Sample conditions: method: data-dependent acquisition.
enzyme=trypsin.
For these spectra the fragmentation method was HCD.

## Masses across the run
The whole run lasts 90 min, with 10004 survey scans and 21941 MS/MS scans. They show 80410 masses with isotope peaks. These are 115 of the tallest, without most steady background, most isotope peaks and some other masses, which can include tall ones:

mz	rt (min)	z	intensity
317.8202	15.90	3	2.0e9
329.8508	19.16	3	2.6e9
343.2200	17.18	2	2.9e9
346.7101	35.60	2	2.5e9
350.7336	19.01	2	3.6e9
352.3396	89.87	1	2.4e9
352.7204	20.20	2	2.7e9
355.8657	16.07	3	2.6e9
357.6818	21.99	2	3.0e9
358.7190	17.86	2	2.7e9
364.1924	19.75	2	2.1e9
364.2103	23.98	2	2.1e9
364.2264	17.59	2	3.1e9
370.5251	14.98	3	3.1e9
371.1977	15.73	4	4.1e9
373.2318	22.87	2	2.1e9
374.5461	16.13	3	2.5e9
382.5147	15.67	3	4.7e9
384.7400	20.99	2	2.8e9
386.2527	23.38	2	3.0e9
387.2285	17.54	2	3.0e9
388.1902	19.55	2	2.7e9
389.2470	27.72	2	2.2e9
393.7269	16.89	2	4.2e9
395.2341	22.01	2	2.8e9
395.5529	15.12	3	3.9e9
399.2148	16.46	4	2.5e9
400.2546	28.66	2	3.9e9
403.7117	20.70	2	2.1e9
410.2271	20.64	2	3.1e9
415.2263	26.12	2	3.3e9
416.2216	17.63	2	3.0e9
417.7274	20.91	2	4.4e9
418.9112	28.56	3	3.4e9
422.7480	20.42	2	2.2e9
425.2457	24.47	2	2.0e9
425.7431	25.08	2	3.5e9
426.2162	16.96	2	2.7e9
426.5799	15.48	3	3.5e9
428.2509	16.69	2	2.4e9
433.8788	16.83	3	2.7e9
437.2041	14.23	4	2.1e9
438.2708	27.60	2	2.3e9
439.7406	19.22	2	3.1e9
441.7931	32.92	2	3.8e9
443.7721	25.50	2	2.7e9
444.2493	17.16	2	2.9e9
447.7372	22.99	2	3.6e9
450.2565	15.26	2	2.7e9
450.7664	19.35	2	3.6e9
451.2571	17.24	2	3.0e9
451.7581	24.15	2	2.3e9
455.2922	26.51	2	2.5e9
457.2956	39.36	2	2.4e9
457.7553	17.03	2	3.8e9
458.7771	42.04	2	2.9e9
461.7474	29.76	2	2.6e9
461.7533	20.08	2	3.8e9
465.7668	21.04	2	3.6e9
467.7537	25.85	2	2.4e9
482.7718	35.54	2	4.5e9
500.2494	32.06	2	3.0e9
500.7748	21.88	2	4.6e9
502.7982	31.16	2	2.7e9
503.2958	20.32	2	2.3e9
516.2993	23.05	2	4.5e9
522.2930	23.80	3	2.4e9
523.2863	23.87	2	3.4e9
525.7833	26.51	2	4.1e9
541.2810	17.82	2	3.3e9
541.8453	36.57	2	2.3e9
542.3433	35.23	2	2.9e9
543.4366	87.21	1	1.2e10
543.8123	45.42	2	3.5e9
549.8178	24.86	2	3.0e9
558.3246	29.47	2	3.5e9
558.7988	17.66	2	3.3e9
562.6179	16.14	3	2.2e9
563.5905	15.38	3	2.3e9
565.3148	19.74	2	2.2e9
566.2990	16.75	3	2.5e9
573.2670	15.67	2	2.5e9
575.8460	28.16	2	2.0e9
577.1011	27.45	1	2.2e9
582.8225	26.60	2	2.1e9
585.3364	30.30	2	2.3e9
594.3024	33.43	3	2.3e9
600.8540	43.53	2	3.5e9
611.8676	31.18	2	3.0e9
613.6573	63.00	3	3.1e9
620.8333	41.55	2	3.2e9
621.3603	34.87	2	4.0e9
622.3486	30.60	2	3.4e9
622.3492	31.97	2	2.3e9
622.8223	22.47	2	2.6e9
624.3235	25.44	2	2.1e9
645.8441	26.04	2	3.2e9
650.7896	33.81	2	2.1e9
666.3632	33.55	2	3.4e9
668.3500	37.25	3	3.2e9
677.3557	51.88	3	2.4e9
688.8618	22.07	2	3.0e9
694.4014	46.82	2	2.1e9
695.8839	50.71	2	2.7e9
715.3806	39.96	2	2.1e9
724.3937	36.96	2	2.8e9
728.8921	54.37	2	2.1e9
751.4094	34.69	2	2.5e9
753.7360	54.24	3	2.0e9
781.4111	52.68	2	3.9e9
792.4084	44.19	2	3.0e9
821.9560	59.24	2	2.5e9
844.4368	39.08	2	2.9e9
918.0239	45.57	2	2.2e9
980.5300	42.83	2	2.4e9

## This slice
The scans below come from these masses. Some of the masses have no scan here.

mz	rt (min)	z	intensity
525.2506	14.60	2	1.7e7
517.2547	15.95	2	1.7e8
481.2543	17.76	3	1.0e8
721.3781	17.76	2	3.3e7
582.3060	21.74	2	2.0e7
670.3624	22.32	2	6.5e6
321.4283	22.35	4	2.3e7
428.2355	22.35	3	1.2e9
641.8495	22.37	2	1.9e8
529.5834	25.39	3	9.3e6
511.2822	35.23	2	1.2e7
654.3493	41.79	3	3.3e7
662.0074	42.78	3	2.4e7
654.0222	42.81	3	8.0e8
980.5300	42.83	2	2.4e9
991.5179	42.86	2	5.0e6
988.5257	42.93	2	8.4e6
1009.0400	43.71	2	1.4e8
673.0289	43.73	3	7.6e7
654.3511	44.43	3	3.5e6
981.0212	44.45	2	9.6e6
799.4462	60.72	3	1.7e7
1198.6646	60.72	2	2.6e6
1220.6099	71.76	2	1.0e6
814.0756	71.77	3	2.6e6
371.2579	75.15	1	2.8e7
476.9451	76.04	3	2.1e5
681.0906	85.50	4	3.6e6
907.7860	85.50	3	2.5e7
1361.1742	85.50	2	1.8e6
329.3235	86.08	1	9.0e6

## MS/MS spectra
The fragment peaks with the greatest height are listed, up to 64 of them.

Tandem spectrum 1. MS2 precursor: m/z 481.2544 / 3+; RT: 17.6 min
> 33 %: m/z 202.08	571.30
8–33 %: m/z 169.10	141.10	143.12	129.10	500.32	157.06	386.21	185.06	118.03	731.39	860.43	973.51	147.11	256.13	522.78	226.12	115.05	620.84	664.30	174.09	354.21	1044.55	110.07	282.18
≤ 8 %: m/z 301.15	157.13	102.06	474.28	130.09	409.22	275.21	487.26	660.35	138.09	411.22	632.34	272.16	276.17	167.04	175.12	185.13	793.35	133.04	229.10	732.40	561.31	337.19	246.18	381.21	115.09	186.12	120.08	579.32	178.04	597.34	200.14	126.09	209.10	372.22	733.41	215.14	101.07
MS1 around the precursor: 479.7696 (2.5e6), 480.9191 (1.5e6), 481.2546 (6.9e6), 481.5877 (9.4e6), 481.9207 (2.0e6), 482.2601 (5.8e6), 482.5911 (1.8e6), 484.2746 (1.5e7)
Top candidate: TK(+42.01)HAVTEASPMVK via the M+1 peak, probability 0.85
Explained peaks: immonium E 102.06 | immonium H 110.07 | immonium K(ac)-NH3 126.09 | y1-H2O 129.10 | y1-NH3 130.09 | immonium K(ac) 143.12 | y1 147.11 | y2 246.18 | b2 272.16 | b3 409.22 | y4 474.28 | y5 561.31 | b5 579.32 | y6 632.34

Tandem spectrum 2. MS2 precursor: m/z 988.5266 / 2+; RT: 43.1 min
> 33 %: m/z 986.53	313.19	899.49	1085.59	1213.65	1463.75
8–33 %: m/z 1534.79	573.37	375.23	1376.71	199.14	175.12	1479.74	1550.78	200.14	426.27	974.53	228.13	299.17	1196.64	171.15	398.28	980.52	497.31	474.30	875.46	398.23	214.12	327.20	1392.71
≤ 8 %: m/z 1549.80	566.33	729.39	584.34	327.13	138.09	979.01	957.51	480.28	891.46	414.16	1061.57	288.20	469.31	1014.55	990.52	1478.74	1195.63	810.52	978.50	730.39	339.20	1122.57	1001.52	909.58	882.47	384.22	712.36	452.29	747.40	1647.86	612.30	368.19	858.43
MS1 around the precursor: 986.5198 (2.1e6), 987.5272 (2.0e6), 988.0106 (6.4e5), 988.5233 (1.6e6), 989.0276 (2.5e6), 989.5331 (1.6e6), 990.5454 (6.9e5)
Top candidate: not identified

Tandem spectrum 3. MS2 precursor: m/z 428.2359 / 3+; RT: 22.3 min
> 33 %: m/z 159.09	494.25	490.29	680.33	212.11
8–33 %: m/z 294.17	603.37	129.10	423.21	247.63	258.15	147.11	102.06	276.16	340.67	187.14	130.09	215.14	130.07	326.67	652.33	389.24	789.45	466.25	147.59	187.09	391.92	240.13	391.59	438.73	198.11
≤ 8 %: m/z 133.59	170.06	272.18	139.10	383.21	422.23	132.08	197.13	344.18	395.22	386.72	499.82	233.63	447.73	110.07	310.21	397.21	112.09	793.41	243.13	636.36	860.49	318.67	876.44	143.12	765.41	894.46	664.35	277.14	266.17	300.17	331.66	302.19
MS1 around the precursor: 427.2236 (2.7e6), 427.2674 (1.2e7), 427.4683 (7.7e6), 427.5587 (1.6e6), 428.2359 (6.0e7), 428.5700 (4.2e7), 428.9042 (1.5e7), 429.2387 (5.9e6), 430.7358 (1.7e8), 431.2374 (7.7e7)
Top candidate: RHEAWITLEK, probability 0.99
Explained peaks: immonium E 102.06 | immonium H 110.07 | immonium R-NH3 112.09 | y1-H2O 129.10 | y1-NH3 130.09 | y1 147.11 | b2(2+) 147.59 | immonium W 159.09 | IT-CO internal 187.14 | IT-H2O internal 197.13 | b3(2+) 212.11 | IT internal 215.14 | LE internal 243.13 | b4(2+) 247.63 | y2-H2O 258.15 | a2 266.17 | WI-CO internal 272.18 | y2 276.16 | b2-NH3 277.14 | b2 294.17 | WI internal 300.17 | y5(2+) 302.19 | b5-H2O(2+) 331.66 | b5(2+) 340.67 | TLE internal 344.18 | y6-NH3(2+) 386.72 | y3 389.24 | a3 395.22 | b6(2+) 397.21 | p-H2O(3+) 422.23 | b3 423.21 | b7-H2O(2+) 438.73 | b7(2+) 447.73 | a4 466.25 | y4 490.29 | b4 494.25 | y5 603.37 | a5 652.33 | b5 680.33 | a6 765.41 | y6 789.45 | b6 793.41 | y7 860.49 | b7-H2O 876.44 | b7 894.46

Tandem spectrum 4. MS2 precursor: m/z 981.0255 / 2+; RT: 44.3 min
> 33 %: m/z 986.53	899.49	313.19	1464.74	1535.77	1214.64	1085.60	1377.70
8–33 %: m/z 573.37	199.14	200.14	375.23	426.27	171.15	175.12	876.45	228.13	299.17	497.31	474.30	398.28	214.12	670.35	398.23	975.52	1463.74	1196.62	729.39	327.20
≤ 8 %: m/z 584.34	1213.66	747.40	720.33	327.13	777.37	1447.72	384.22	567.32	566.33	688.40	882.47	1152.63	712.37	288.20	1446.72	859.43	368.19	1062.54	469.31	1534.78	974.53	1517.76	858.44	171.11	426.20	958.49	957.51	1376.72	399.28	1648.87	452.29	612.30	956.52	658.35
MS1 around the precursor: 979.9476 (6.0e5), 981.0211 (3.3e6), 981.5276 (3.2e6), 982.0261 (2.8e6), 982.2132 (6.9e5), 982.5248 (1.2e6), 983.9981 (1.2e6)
Top candidate: VVNIASYQ(+0.98)VSPNDVVSIR, probability 0.99
Explained peaks: a2 171.15 | y1 175.12 | b2 199.14 | NI-CO internal 200.14 | VN internal 214.12 | NI internal 228.13 | y2 288.20 | NIA internal 299.17 | b3 313.19 | PND internal 327.13 | VNI internal 327.20 | y3 375.23 | PNDV internal 426.20 | b4 426.27 | a5 469.31 | y4 474.30 | b5 497.31 | b6-H2O 566.33 | b6-NH3 567.32 | y5 573.37 | b6 584.34 | PNDVVS internal 612.30 | y6 688.40 | b7-H2O 729.39 | b7 747.40 | b8-H2O 858.44 | b8 876.45 | y8-NH3 882.47 | y8 899.49 | b9-H2O 957.51 | b9-NH3 958.49 | b9 975.52 | y9 986.53 | b10 1062.54 | y10 1085.60 | y11-H2O 1196.62 | y11 1214.64 | y12 1377.70 | y13-H2O 1446.72 | y13-NH3 1447.72 | y13 1464.74 | y14-H2O 1517.76 | y14 1535.77

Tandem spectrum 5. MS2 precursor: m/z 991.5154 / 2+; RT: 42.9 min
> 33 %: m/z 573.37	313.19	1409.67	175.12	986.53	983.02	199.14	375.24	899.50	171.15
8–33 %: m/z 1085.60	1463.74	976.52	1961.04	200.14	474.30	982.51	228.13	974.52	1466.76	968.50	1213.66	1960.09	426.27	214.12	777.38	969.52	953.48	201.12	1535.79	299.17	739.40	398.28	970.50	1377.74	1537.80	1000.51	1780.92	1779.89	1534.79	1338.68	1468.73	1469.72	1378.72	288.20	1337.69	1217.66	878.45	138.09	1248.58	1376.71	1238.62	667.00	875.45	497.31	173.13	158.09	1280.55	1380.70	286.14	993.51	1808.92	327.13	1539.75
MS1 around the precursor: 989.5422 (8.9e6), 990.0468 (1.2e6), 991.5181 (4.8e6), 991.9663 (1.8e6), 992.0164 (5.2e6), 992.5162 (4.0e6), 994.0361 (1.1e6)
Top candidate: no peptide assigned

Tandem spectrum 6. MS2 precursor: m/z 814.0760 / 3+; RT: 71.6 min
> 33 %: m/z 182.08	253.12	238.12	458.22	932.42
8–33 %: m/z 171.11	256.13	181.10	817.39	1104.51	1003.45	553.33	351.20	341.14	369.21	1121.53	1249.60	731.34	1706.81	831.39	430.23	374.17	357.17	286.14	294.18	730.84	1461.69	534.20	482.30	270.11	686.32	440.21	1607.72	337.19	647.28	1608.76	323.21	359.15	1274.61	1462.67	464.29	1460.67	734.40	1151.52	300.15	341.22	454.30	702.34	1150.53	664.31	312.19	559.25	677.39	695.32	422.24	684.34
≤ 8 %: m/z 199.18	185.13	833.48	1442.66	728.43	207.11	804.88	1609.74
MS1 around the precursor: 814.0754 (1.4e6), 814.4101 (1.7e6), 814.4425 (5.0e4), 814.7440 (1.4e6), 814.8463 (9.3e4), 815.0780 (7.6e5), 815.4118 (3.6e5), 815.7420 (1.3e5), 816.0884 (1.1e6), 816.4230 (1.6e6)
Top candidate: AVEGTPFEC(+57.02)LK(+42.01)DAFVGPTLIAY, probability 0.99
Explained peaks: b2 171.11 | y1 182.08 | IA internal 185.13 | GTP-H2O internal 238.12 | y2 253.12 | GTP internal 256.13 | K(+42.01)D internal 286.14 | PTL-H2O internal 294.18 | b3 300.15 | PTL internal 312.19 | b4 357.17 | GPTL internal 369.21 | PFE internal 374.17 | a5 430.23 | b5-H2O 440.21 | b5 458.22 | PFEC(+57.02) internal 534.20 | C(+57.02)LK(+42.01)D internal 559.25 | PFEC(+57.02)L internal 647.28 | y6 677.39 | b7-H2O 684.34 | b12-H2O(2+) 686.32 | b12(2+) 695.32 | b7 702.34 | b13(2+) 730.84 | b13(2+) isotope 731.34 | y7 734.40 | PFEC(+57.02)LK(+42.01) internal 817.39 | b8 831.39 | y8 833.48 | b10 1104.51 | b11 1274.61 | b13-H2O 1442.66 | b13 1460.67 | b14 1607.72 | b15 1706.81

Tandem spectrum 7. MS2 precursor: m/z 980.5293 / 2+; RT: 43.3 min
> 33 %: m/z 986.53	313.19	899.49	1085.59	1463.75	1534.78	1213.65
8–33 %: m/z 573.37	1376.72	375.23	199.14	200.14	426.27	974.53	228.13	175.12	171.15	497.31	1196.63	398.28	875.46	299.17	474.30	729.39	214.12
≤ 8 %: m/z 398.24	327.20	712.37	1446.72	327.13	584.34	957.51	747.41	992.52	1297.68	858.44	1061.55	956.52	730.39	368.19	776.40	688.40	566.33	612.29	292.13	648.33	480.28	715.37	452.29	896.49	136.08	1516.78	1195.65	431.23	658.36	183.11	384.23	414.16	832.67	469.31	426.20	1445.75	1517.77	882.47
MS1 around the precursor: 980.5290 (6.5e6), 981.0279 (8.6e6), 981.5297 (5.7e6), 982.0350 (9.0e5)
Relative to scan 4, this peptide measures about 0.99 Da lighter. The peaks in common include scan 4's y1, y3, y4, y5, y6, y8, y9 and y10. Shifted by that mass: scan 4's b8 to 875.46, b9 to 974.53, b10 to 1061.55, y11 to 1213.65, y12 to 1376.72.
Top candidate: VVNIASYQVSPNDVVSIR, probability 0.99
Explained peaks: immonium Y 136.08 | a2 171.15 | y1 175.12 | b2 199.14 | NI-CO internal 200.14 | VN internal 214.12 | NI internal 228.13 | YQ internal 292.13 | NIA internal 299.17 | b3 313.19 | PND internal 327.13 | VNI internal 327.20 | y3 375.23 | VNIA internal 398.24 | a4 398.28 | SPND internal 414.16 | PNDV internal 426.20 | b4 426.27 | a5 469.31 | y4 474.30 | b5-NH3 480.28 | b5 497.31 | b6-H2O 566.33 | y5 573.37 | b6 584.34 | PNDVVS internal 612.29 | y6 688.40 | b7-H2O 729.39 | b7 747.41 | b8-NH3 858.44 | b8 875.46 | y8-NH3 882.47 | y8 899.49 | b9-H2O 956.52 | b9-NH3 957.51 | b9 974.53 | y9 986.53 | b10 1061.55 | y10 1085.59 | y11-H2O 1195.65 | y11-NH3 1196.63 | y11 1213.65 | y12 1376.72 | y13-H2O 1445.75 | y13-NH3 1446.72 | y13 1463.75 | y14-H2O 1516.78 | y14-NH3 1517.77 | y14 1534.78

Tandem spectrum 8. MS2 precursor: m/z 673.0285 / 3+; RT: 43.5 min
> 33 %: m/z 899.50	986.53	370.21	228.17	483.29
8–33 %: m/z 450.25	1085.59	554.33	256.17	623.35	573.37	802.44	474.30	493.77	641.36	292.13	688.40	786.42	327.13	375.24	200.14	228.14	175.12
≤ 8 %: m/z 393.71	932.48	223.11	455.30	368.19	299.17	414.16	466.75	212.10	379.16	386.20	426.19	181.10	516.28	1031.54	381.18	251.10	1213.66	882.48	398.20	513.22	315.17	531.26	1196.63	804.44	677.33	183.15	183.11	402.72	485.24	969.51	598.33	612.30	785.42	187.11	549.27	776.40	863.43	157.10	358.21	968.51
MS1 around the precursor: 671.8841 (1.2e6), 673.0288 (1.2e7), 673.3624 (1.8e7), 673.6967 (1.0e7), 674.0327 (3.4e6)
Against scan 7, this peptide measures about 57.02 Da heavier. The peaks in common include that scan's y3, y4, y5, y6, y8, y9, y10 and y11. Moved by the same mass: scan 7's b2 to 256.17, b3 to 370.21, b4 to 483.29, b5 to 554.33, b6 to 641.36.
Top candidate: (+57.02)-VVNIASYQVSPNDVVSIR, probability 0.90
Explained peaks: b1 157.10 | y1 175.12 | VS internal 187.11 | NI-CO internal 200.14 | PN internal 212.10 | SY-CO internal 223.11 | NI internal 228.14 | a2 228.17 | SY internal 251.10 | b2 256.17 | YQ internal 292.13 | NIA internal 299.17 | QVS internal 315.17 | PND internal 327.13 | y3-NH3 358.21 | b3 370.21 | y3 375.24 | SYQ internal 379.16 | NIAS internal 386.20 | VSPN internal 398.20 | SPND internal 414.16 | y8(2+) 450.25 | a4 455.30 | y4 474.30 | b4 483.29 | y9(2+) 493.77 | b5 554.33 | y5 573.37 | y11-H2O(2+) 598.33 | PNDVVS internal 612.30 | b6-H2O 623.35 | b6 641.36 | y6 688.40 | y7-NH3 785.42 | b7-H2O 786.42 | y7 802.44 | y8-NH3 882.48 | y8 899.50 | b8 932.48 | y9-H2O 968.51 | y9-NH3 969.51 | y9 986.53 | b9 1031.54 | y10 1085.59 | y11-NH3 1196.63 | y11 1213.66

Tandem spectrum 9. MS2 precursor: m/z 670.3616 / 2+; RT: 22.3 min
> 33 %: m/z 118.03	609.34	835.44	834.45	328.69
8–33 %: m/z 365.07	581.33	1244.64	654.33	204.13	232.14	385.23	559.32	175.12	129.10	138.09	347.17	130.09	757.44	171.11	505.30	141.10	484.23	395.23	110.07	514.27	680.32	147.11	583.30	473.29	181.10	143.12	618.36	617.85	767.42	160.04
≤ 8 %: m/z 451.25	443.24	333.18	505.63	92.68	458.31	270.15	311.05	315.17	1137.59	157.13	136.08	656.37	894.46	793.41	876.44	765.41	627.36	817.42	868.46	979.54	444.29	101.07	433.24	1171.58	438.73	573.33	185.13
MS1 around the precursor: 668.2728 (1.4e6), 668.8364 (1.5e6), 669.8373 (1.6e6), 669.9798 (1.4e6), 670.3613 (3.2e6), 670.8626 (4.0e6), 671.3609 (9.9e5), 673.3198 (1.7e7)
Top candidate: RHEAWITLE(+57.02)K, probability 0.40
Explained peaks: immonium H 110.07 | y1-H2O 129.10 | y1-NH3 130.09 | y1 147.11 | y2-H2O 315.17 | y2 333.18 | b7-H2O(2+) 438.73 | b5 680.32 | a6 765.41 | b6 793.41 | b7-H2O 876.44 | b7 894.46

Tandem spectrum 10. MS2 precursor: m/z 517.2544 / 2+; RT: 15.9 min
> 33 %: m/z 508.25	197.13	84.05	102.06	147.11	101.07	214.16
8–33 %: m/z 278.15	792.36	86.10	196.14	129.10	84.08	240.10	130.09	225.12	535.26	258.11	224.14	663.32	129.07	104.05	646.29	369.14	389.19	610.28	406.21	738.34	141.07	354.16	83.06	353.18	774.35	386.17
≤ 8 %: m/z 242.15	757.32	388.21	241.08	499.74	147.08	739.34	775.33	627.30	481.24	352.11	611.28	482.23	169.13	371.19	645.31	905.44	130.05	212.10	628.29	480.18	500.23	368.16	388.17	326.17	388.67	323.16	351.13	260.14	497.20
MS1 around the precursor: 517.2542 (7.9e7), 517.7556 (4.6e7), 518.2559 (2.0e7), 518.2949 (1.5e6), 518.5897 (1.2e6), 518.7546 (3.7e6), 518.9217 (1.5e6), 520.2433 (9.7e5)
Top candidate: QIEQEQMK, probability 0.50; QLEQEQMK, probability 0.50
Explained peaks, assuming the first: immonium E-H2O 84.05 | immonium K-NH3 84.08 | immonium L/I 86.10 | a1 101.07 | immonium E 102.06 | immonium M 104.05 | y1-H2O 129.10 | y1-NH3 130.09 | y1 147.11 | a2 214.16 | b2-H2O 224.14 | b2-NH3 225.12 | EQ-H2O internal 240.10 | b2 242.15 | EQ internal 258.11 | y2-H2O 260.14 | y2 278.15 | y5-H2O(2+) 323.16 | b3-H2O 353.18 | b3-NH3 354.16 | QEQ-H2O internal 368.16 | b3 371.19 | QEQ internal 386.17 | y6-NH3(2+) 388.17 | y3-NH3 389.19 | y3 406.21 | b4-H2O 481.24 | b4-NH3 482.23 | p-H2O(2+) 508.25 | y4 535.26 | b5-H2O 610.28 | b5 628.29 | y5-H2O 645.31 | y5-NH3 646.29 | y5 663.32 | b6-H2O 738.34 | y6-H2O 774.35 | y6-NH3 775.33 | y6 792.36 | y7 905.44

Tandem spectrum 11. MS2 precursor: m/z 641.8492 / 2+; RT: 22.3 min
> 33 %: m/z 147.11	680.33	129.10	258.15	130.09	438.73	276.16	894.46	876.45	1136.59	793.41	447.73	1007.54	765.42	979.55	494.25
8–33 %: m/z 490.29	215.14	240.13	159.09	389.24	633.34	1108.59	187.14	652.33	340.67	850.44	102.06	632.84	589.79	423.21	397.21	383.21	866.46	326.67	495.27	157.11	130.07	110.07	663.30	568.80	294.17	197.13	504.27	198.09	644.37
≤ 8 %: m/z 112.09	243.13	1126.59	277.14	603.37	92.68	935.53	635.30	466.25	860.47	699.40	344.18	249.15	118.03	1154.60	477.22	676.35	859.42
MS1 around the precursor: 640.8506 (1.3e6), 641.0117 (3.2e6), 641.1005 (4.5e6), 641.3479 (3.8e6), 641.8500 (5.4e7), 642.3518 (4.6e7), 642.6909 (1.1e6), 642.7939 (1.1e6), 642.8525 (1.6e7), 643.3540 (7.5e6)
Same neutral mass as scan 3, at another charge and at about the same time. Recurring here: that scan's b6(2+), b7, b7(2+), y1, y2, y3, y4 and y5.
Top candidate: RHEAWITLEK, probability 0.99
Explained peaks: immonium E 102.06 | immonium H 110.07 | immonium R-NH3 112.09 | y1-H2O 129.10 | y1-NH3 130.09 | y1 147.11 | immonium W 159.09 | IT-CO internal 187.14 | IT-H2O internal 197.13 | IT internal 215.14 | LE internal 243.13 | y2-H2O 258.15 | y2 276.16 | b2 294.17 | b5(2+) 340.67 | TLE internal 344.18 | y3 389.24 | b6(2+) 397.21 | b3 423.21 | b7-H2O(2+) 438.73 | b7(2+) 447.73 | a4 466.25 | b4-NH3 477.22 | y4 490.29 | b4 494.25 | y8(2+) 495.27 | b8(2+) 504.27 | b9(2+) 568.80 | y5 603.37 | p-H2O(2+) 632.84 | p-NH3(2+) 633.34 | a5 652.33 | b5-NH3 663.30 | b5 680.33 | a6 765.42 | b6 793.41 | a7 866.46 | b7-H2O 876.45 | b7 894.46 | a8 979.55 | b8 1007.54 | y9-H2O 1108.59 | y9 1126.59 | b9 1136.59

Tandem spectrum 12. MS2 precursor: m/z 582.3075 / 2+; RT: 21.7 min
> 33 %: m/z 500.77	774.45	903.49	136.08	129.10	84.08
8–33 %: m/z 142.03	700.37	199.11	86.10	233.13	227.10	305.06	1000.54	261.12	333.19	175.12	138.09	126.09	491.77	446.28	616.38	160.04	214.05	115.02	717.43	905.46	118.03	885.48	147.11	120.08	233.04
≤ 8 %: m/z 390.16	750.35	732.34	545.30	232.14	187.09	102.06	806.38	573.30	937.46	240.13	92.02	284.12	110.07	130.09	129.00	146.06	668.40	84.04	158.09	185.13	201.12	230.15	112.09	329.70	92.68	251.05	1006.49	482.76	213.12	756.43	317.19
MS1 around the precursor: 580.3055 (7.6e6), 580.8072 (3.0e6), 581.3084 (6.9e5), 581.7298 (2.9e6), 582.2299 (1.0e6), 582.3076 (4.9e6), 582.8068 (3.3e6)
Top candidate: YPEGTK(+42.01)LTGR, probability 0.90
Explained peaks: immonium E-H2O 84.04 | immonium L/I 86.10 | immonium E 102.06 | immonium R-NH3 112.09 | immonium K(ac)-NH3 126.09 | immonium Y 136.08 | y1-NH3 158.09 | y1 175.12 | PE-CO internal 199.11 | PE internal 227.10 | y2 232.14 | a2 233.13 | b2 261.12 | PEG internal 284.12 | y3 333.19 | b3 390.16 | y9-H2O(2+) 491.77 | y9(2+) 500.77 | p-H2O(2+) 573.30 | y5 616.38 | y6 717.43 | y7-H2O 756.43 | y7 774.45 | y8-H2O 885.48 | y8 903.49 | y9 1000.54

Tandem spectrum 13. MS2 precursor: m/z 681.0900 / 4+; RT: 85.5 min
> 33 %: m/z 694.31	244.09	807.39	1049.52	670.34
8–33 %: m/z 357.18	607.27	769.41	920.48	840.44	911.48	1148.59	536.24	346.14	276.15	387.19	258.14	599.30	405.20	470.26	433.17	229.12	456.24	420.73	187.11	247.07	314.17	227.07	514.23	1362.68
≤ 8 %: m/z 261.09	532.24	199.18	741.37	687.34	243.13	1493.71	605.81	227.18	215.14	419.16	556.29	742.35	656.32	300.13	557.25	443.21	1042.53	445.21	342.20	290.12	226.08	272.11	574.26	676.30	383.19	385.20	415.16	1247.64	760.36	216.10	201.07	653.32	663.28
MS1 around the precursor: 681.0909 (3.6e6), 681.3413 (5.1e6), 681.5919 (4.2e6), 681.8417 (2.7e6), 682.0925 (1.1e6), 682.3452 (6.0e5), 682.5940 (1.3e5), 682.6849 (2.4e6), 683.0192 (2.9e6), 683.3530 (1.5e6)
Top candidate: DQIIEAVAAMSVMDVVELISAMEEK, probability 0.99
Explained peaks: SV internal 187.11 | II-CO internal 199.18 | IE-CO internal 215.14 | a2 216.10 | b2-H2O 226.08 | b2-NH3 227.07 | II internal 227.18 | VE internal 229.12 | IE internal 243.13 | b2 244.09 | MD internal 247.07 | y2-H2O 258.14 | ME internal 261.09 | AMS-H2O internal 272.11 | y2 276.15 | AMS internal 290.12 | IEA internal 314.17 | VEL internal 342.20 | VMD internal 346.14 | b3 357.18 | y3-H2O 387.19 | y3 405.20 | SAME internal 419.16 | SVMD internal 433.17 | DVVE internal 443.21 | VMDV internal 445.21 | b4 470.26 | y4 536.24 | b5 599.30 | y5 607.27 | b6 670.34 | y6-H2O 676.30 | y6 694.31 | b7 769.41 | y7 807.39 | b8 840.44 | b9 911.48 | y8 920.48 | b10 1042.53 | y9 1049.52 | y10 1148.59 | y11 1247.64 | y12 1362.68 | y13 1493.71

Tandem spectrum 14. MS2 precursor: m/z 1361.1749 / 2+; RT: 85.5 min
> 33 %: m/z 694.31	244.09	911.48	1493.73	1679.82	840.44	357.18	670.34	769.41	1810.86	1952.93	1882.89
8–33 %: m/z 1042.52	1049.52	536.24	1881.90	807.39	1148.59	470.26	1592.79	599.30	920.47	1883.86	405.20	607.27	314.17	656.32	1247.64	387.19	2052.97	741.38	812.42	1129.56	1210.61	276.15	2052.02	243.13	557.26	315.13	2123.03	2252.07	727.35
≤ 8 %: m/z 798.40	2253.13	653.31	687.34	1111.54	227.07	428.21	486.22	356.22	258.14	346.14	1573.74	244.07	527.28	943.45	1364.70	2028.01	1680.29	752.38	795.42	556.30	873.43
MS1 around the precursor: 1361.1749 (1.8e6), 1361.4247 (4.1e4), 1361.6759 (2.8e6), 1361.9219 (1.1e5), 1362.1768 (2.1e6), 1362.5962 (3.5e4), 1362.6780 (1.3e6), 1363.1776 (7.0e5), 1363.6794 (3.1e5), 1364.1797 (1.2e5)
Same neutral mass as scan 13, at another charge and at about the same time. Shared peaks include scan 13's y5, y6, y7, y8, y9, y10, y11 and y13.
Top candidate: DQIIEAVAAMSVMDVVELISAMEEK, probability 0.99
Explained peaks: b2-NH3 227.07 | IE internal 243.13 | b2 244.09 | y2-H2O 258.14 | y2 276.15 | IEA internal 314.17 | VMD internal 346.14 | IIE internal 356.22 | b3 357.18 | y3-H2O 387.19 | y3 405.20 | b4 470.26 | y4 536.24 | b5 599.30 | y5 607.27 | b6-NH3 653.31 | b6 670.34 | y6 694.31 | b7-NH3 752.38 | b7 769.41 | y7 807.39 | b8 840.44 | b9 911.48 | y8 920.47 | b10 1042.52 | y9 1049.52 | b11-H2O 1111.54 | b11 1129.56 | y10 1148.59 | b12-H2O 1210.61 | y11 1247.64 | y13 1493.73 | y14 1592.79 | y15 1679.82 | y16 1810.86 | y17 1881.90 | y17 isotope 1882.89 | y18 1952.93 | y19 2052.02 | y20 2123.03 | y21 2252.07

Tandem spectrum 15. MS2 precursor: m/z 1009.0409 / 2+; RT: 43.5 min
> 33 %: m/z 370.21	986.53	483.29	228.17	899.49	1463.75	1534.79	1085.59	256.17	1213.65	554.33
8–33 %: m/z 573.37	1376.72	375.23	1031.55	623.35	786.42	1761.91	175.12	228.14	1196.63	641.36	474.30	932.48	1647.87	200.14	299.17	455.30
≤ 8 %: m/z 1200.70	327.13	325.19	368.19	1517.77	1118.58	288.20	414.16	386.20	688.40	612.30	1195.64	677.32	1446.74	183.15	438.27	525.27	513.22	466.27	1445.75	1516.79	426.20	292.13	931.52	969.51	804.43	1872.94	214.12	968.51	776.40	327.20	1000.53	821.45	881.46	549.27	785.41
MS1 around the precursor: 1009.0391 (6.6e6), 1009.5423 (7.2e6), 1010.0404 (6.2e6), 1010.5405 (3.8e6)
Same neutral mass as scan 8, at another charge and at about the same time. Recurring here: scan 8's y3, y4, y5, y6, y8, y9, y10 and y11.
Top candidate: (+57.02)-VVNIASYQVSPNDVVSIR, probability 0.70
Explained peaks: y1 175.12 | NI-CO internal 200.14 | VN internal 214.12 | NI internal 228.14 | a2 228.17 | b2 256.17 | y2 288.20 | YQ internal 292.13 | NIA internal 299.17 | PND internal 327.13 | VNI internal 327.20 | b3 370.21 | y3 375.23 | NIAS internal 386.20 | SPND internal 414.16 | PNDV internal 426.20 | a4 455.30 | b4-NH3 466.27 | y4 474.30 | b4 483.29 | PNDVV internal 525.27 | b5 554.33 | y5 573.37 | PNDVVS internal 612.30 | b6-H2O 623.35 | b6 641.36 | y6 688.40 | y7-NH3 785.41 | b7-H2O 786.42 | b7 804.43 | y16(2+) 881.46 | y8 899.49 | b8 932.48 | y9-H2O 968.51 | y9-NH3 969.51 | y9 986.53 | p-NH3(2+) 1000.53 | b9 1031.55 | y10 1085.59 | b10 1118.58 | y11-H2O 1195.64 | y11-NH3 1196.63 | y11 1213.65 | y12 1376.72 | y13-H2O 1445.75 | y13 1463.75 | y14-H2O 1516.79 | y14-NH3 1517.77 | y14 1534.79 | y15 1647.87 | y16 1761.91

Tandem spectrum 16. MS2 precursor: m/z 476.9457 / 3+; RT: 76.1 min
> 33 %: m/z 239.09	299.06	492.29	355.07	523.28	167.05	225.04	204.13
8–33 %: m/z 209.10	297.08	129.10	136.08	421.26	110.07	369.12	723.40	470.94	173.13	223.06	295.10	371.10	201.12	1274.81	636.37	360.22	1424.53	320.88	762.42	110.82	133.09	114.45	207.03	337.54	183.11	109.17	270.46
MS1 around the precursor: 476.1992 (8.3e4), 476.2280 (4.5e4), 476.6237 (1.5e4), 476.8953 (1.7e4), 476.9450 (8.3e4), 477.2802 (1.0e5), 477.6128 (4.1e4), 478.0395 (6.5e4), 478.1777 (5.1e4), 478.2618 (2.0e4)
Top candidate: HAVIALTSIYGVGK, probability 0.99
Explained peaks: immonium H 110.07 | y1-H2O 129.10 | immonium Y 136.08 | y2 204.13 | b2 209.10 | y4 360.22 | b4 421.26 | p-H2O(3+) 470.94 | b5 492.29 | y5 523.28 | y6 636.37 | y7 723.40

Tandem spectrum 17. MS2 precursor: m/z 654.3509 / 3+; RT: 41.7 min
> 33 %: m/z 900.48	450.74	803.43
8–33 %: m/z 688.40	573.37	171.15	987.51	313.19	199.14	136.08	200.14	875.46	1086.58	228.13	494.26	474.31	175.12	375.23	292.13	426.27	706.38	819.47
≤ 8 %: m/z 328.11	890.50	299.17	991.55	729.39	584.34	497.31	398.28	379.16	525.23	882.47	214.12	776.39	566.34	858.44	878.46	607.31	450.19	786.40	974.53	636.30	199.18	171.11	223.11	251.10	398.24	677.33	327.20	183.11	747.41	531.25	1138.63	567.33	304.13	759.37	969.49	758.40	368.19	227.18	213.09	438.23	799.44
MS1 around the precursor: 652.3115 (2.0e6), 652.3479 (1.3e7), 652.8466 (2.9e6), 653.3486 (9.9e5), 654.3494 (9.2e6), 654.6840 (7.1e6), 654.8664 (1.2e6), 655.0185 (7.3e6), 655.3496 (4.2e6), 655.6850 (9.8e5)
The same neutral mass as scan 4, at another charge, but 3 min earlier. A modification may sit on another residue here, which would move the fragments between the two sites. Recurring here: that scan's b5, b6, b7, y1, y3, y4, y5 and y6.
Top candidate: VVNIASYQVSPN(+0.98)DVVSIR, probability 0.99
Explained peaks: immonium Y 136.08 | a2 171.15 | y1 175.12 | b2 199.14 | NI-CO internal 200.14 | PN(+0.98) internal 213.09 | VN internal 214.12 | SY-CO internal 223.11 | NI internal 228.13 | SY internal 251.10 | YQ internal 292.13 | NIA internal 299.17 | b3 313.19 | VNI internal 327.20 | PN(+0.98)D internal 328.11 | y3 375.23 | SYQ internal 379.16 | VNIA internal 398.24 | b4 426.27 | y8(2+) 450.74 | y4 474.31 | y9(2+) 494.26 | b5 497.31 | y5 573.37 | b6 584.34 | y6 688.40 | b7-H2O 729.39 | b7 747.41 | y7-NH3 786.40 | y7 803.43 | b8-NH3 858.44 | b8 875.46 | y8-H2O 882.47 | y8 900.48 | y9-H2O 969.49 | b9 974.53 | y9 987.51 | y10 1086.58

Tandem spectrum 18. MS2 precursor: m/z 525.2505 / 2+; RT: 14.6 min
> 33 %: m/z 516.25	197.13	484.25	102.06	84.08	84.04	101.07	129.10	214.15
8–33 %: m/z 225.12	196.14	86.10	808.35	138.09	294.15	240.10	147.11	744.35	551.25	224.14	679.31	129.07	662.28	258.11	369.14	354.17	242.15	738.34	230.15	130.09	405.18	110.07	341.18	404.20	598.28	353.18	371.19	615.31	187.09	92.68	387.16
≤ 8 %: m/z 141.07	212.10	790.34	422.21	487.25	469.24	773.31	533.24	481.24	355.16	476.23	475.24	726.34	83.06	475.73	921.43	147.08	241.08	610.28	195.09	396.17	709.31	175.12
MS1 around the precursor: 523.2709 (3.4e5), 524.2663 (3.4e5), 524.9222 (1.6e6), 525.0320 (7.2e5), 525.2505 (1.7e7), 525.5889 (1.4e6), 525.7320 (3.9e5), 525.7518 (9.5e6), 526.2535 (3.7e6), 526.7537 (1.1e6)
Top candidate: QIEQEQM(+15.99)K, probability 0.50; QLEQEQM(+15.99)K, probability 0.50
Explained peaks, assuming the first: immonium E-H2O 84.04 | immonium K-NH3 84.08 | immonium L/I 86.10 | a1 101.07 | immonium E 102.06 | y1-H2O 129.10 | y1-NH3 130.09 | y1 147.11 | a2 214.15 | b2-H2O 224.14 | b2-NH3 225.12 | y2-CH4SO 230.15 | EQ-H2O internal 240.10 | b2 242.15 | EQ internal 258.11 | y2 294.15 | b3-H2O 353.18 | b3-NH3 354.17 | b3 371.19 | y6-NH3(2+) 396.17 | y3-H2O 404.20 | y3-NH3 405.18 | y3 422.21 | b4-H2O 481.24 | y4-CH4SO 487.25 | p-H2O(2+) 516.25 | y4-H2O 533.24 | y4 551.25 | b5-H2O 610.28 | y5-CH4SO 615.31 | y5-NH3 662.28 | y5 679.31 | b6-H2O 738.34 | y6-CH4SO 744.35 | y6-H2O 790.34 | y6 808.35 | y7 921.43

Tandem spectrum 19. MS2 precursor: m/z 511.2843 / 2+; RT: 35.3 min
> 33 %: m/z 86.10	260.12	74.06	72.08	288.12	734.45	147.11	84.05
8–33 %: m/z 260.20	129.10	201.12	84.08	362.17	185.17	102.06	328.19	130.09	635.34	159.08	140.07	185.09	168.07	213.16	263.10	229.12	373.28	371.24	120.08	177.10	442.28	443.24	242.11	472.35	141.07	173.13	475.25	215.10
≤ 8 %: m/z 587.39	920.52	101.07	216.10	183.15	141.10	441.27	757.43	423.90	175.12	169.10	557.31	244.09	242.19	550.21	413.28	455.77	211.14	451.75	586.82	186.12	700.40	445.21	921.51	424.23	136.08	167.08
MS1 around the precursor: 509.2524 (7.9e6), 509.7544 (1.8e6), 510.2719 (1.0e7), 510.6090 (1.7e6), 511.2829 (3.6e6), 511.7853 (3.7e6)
Top candidate: (+57.02)-TEFDVILK, probability 0.65; TE(+57.02)FDVILK, probability 0.25
Explained peaks, assuming the first: immonium V 72.08 | immonium T 74.06 | immonium E-H2O 84.05 | immonium K-NH3 84.08 | immonium L/I 86.10 | immonium E 102.06 | immonium F 120.08 | y1-H2O 129.10 | y1-NH3 130.09 | y1 147.11 | b1 159.08 | VI-CO internal 185.17 | VI internal 213.16 | DV internal 215.10 | y2-H2O 242.19 | a2 260.12 | y2 260.20 | FD internal 263.10 | b2 288.12 | DVI internal 328.19 | FDV internal 362.17 | y3 373.28 | DVIL internal 441.27 | y4 472.35 | FDVI internal 475.25 | b4 550.21 | y6 734.45

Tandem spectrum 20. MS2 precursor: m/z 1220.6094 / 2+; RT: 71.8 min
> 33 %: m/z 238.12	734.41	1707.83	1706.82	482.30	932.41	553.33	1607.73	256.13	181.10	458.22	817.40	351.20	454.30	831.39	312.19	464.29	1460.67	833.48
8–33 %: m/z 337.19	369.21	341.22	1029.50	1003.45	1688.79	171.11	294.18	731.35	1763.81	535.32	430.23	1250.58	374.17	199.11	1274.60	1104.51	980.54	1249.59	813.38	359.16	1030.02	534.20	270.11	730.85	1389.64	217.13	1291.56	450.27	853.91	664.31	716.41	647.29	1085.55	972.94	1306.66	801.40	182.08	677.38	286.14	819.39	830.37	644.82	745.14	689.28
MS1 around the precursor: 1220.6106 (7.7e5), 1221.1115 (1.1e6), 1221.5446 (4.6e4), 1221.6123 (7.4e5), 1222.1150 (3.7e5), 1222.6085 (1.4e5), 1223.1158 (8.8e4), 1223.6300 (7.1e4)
The same neutral mass as scan 6, in a different charge state and at about the same time. The peaks in common include that scan's b13, b13(2+), b14, b15, y1, y6, y7 and y8.
Top candidate: AVEGTPFEC(+57.02)LK(+42.01)DAFVGPTLIAY, probability 0.99
Explained peaks: b2 171.11 | y1 182.08 | GTP-H2O internal 238.12 | GTP internal 256.13 | VEG internal 286.14 | PTL-H2O internal 294.18 | PTL internal 312.19 | GPTL internal 369.21 | PFE internal 374.17 | a5 430.23 | b5 458.22 | PFEC(+57.02) internal 534.20 | PFEC(+57.02)L internal 647.29 | y6 677.38 | y7-H2O 716.41 | b13(2+) 730.85 | b13(2+) isotope 731.35 | y7 734.41 | b8-H2O 813.38 | PFEC(+57.02)LK(+42.01) internal 817.40 | b8 831.39 | y8 833.48 | b15(2+) 853.91 | b18-NH3(2+) 972.94 | y9 980.54 | b19-NH3(2+) 1029.50 | b20-H2O(2+) 1085.55 | b10 1104.51 | b11 1274.60 | b12 1389.64 | b13 1460.67 | b14 1607.73 | b15-H2O 1688.79 | b15 1706.82 | b15 isotope 1707.83 | b16 1763.81

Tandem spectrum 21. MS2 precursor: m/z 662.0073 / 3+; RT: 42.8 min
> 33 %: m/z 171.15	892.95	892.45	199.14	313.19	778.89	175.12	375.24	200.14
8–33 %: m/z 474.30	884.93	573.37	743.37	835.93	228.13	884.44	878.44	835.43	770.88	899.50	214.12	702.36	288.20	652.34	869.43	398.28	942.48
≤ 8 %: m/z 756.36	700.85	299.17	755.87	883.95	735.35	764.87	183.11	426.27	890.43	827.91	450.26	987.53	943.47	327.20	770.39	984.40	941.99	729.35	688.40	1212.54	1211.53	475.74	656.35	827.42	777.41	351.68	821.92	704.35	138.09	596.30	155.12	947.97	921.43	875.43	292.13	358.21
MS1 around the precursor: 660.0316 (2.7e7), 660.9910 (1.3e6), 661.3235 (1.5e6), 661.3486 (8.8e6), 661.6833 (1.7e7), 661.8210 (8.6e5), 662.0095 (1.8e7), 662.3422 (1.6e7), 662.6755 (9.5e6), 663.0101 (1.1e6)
Top candidate: unidentified

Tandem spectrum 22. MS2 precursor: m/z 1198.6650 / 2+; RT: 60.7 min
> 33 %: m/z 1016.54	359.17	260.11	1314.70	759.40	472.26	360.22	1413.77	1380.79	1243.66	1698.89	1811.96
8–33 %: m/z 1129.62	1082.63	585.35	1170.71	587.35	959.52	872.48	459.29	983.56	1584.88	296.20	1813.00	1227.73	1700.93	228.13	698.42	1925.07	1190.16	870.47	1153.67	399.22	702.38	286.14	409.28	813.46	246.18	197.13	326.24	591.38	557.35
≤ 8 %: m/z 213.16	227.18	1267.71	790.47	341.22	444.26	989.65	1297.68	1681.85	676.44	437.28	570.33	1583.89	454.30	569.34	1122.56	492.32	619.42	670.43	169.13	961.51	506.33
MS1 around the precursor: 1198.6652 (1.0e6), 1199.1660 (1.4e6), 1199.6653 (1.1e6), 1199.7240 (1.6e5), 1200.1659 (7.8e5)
Top candidate: MQVILLDK(+42.01)VANLGSLGDQVNVK, probability 0.99
Explained peaks: VI internal 213.16 | IL internal 227.18 | QV internal 228.13 | y2 246.18 | b2 260.11 | DK(+42.01) internal 286.14 | VIL internal 326.24 | QVI internal 341.22 | b3 359.17 | y3 360.22 | LDK(+42.01) internal 399.22 | a4 444.26 | QVIL internal 454.30 | y4 459.29 | b4 472.26 | a5 557.35 | y5-NH3 570.33 | b5 585.35 | y5 587.35 | a6 670.43 | b6 698.42 | y6 702.38 | y7 759.40 | b7 813.46 | y8 872.48 | y9 959.52 | b8 983.56 | y10 1016.54 | b9 1082.63 | y11 1129.62 | b10 1153.67 | p-NH3(2+) 1190.16 | y12 1243.66 | b11 1267.71 | y13-NH3 1297.68 | y13 1314.70 | b12 1380.79 | y14 1413.77 | y15 1583.89 | y16 1698.89 | y18 1925.07

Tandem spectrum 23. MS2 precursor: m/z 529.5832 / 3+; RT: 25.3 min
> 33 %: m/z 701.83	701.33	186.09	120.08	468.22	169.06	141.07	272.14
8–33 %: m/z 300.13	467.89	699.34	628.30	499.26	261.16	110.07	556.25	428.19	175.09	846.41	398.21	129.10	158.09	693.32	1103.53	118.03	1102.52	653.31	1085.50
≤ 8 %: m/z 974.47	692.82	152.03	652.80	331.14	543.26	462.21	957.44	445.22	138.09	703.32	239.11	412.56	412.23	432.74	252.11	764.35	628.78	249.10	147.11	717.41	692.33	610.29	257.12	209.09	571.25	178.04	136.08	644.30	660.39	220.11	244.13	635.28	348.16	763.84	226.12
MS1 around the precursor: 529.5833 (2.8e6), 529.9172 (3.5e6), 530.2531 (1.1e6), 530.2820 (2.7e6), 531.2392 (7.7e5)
Top candidate: SNPWQQFAETHNK, probability 0.99
Explained peaks: immonium H 110.07 | immonium F 120.08 | y1-H2O 129.10 | y1 147.11 | y2-NH3 244.13 | y2 261.16 | y3 398.21 | y4 499.26 | y9-NH3(2+) 543.26 | y5-H2O 610.29 | y5 628.30 | y6 699.34 | y7 846.41 | y8-NH3 957.44 | y8 974.47 | y9-NH3 1085.50 | y9 1102.52 | y9 isotope 1103.53

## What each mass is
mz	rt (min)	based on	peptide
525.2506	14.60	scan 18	QIEQEQM(+15.99)K (I or L uncertain)
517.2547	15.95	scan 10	QIEQEQMK (I or L uncertain)
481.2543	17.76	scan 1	TK(+42.01)HAVTEASPMVK via the M+1 peak
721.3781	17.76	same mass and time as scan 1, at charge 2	TK(+42.01)HAVTEASPMVK via the M+1 peak
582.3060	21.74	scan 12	YPEGTK(+42.01)LTGR
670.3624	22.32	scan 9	RHEAWITLE(+57.02)K (only a guess)
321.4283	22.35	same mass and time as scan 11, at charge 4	RHEAWITLEK
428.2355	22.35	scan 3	RHEAWITLEK
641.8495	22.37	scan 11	RHEAWITLEK
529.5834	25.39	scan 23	SNPWQQFAETHNK
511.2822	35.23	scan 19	(+57.02)-TEFDVILK (site uncertain)
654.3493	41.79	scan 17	VVNIASYQVSPN(+0.98)DVVSIR
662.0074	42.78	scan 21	unknown
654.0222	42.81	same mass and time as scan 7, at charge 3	VVNIASYQVSPNDVVSIR
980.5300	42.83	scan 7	VVNIASYQVSPNDVVSIR
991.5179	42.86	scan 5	unknown
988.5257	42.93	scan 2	unknown
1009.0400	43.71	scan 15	(+57.02)-VVNIASYQVSPNDVVSIR (uncertain)
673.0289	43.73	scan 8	(+57.02)-VVNIASYQVSPNDVVSIR
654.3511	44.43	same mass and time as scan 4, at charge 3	VVNIASYQ(+0.98)VSPNDVVSIR
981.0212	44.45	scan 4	VVNIASYQ(+0.98)VSPNDVVSIR
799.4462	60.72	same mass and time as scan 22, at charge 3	MQVILLDK(+42.01)VANLGSLGDQVNVK
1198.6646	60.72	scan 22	MQVILLDK(+42.01)VANLGSLGDQVNVK
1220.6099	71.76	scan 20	AVEGTPFEC(+57.02)LK(+42.01)DAFVGPTLIAY
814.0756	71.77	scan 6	AVEGTPFEC(+57.02)LK(+42.01)DAFVGPTLIAY
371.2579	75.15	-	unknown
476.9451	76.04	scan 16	HAVIALTSIYGVGK
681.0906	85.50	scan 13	DQIIEAVAAMSVMDVVELISAMEEK
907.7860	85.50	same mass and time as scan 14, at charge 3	DQIIEAVAAMSVMDVVELISAMEEK
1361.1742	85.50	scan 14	DQIIEAVAAMSVMDVVELISAMEEK
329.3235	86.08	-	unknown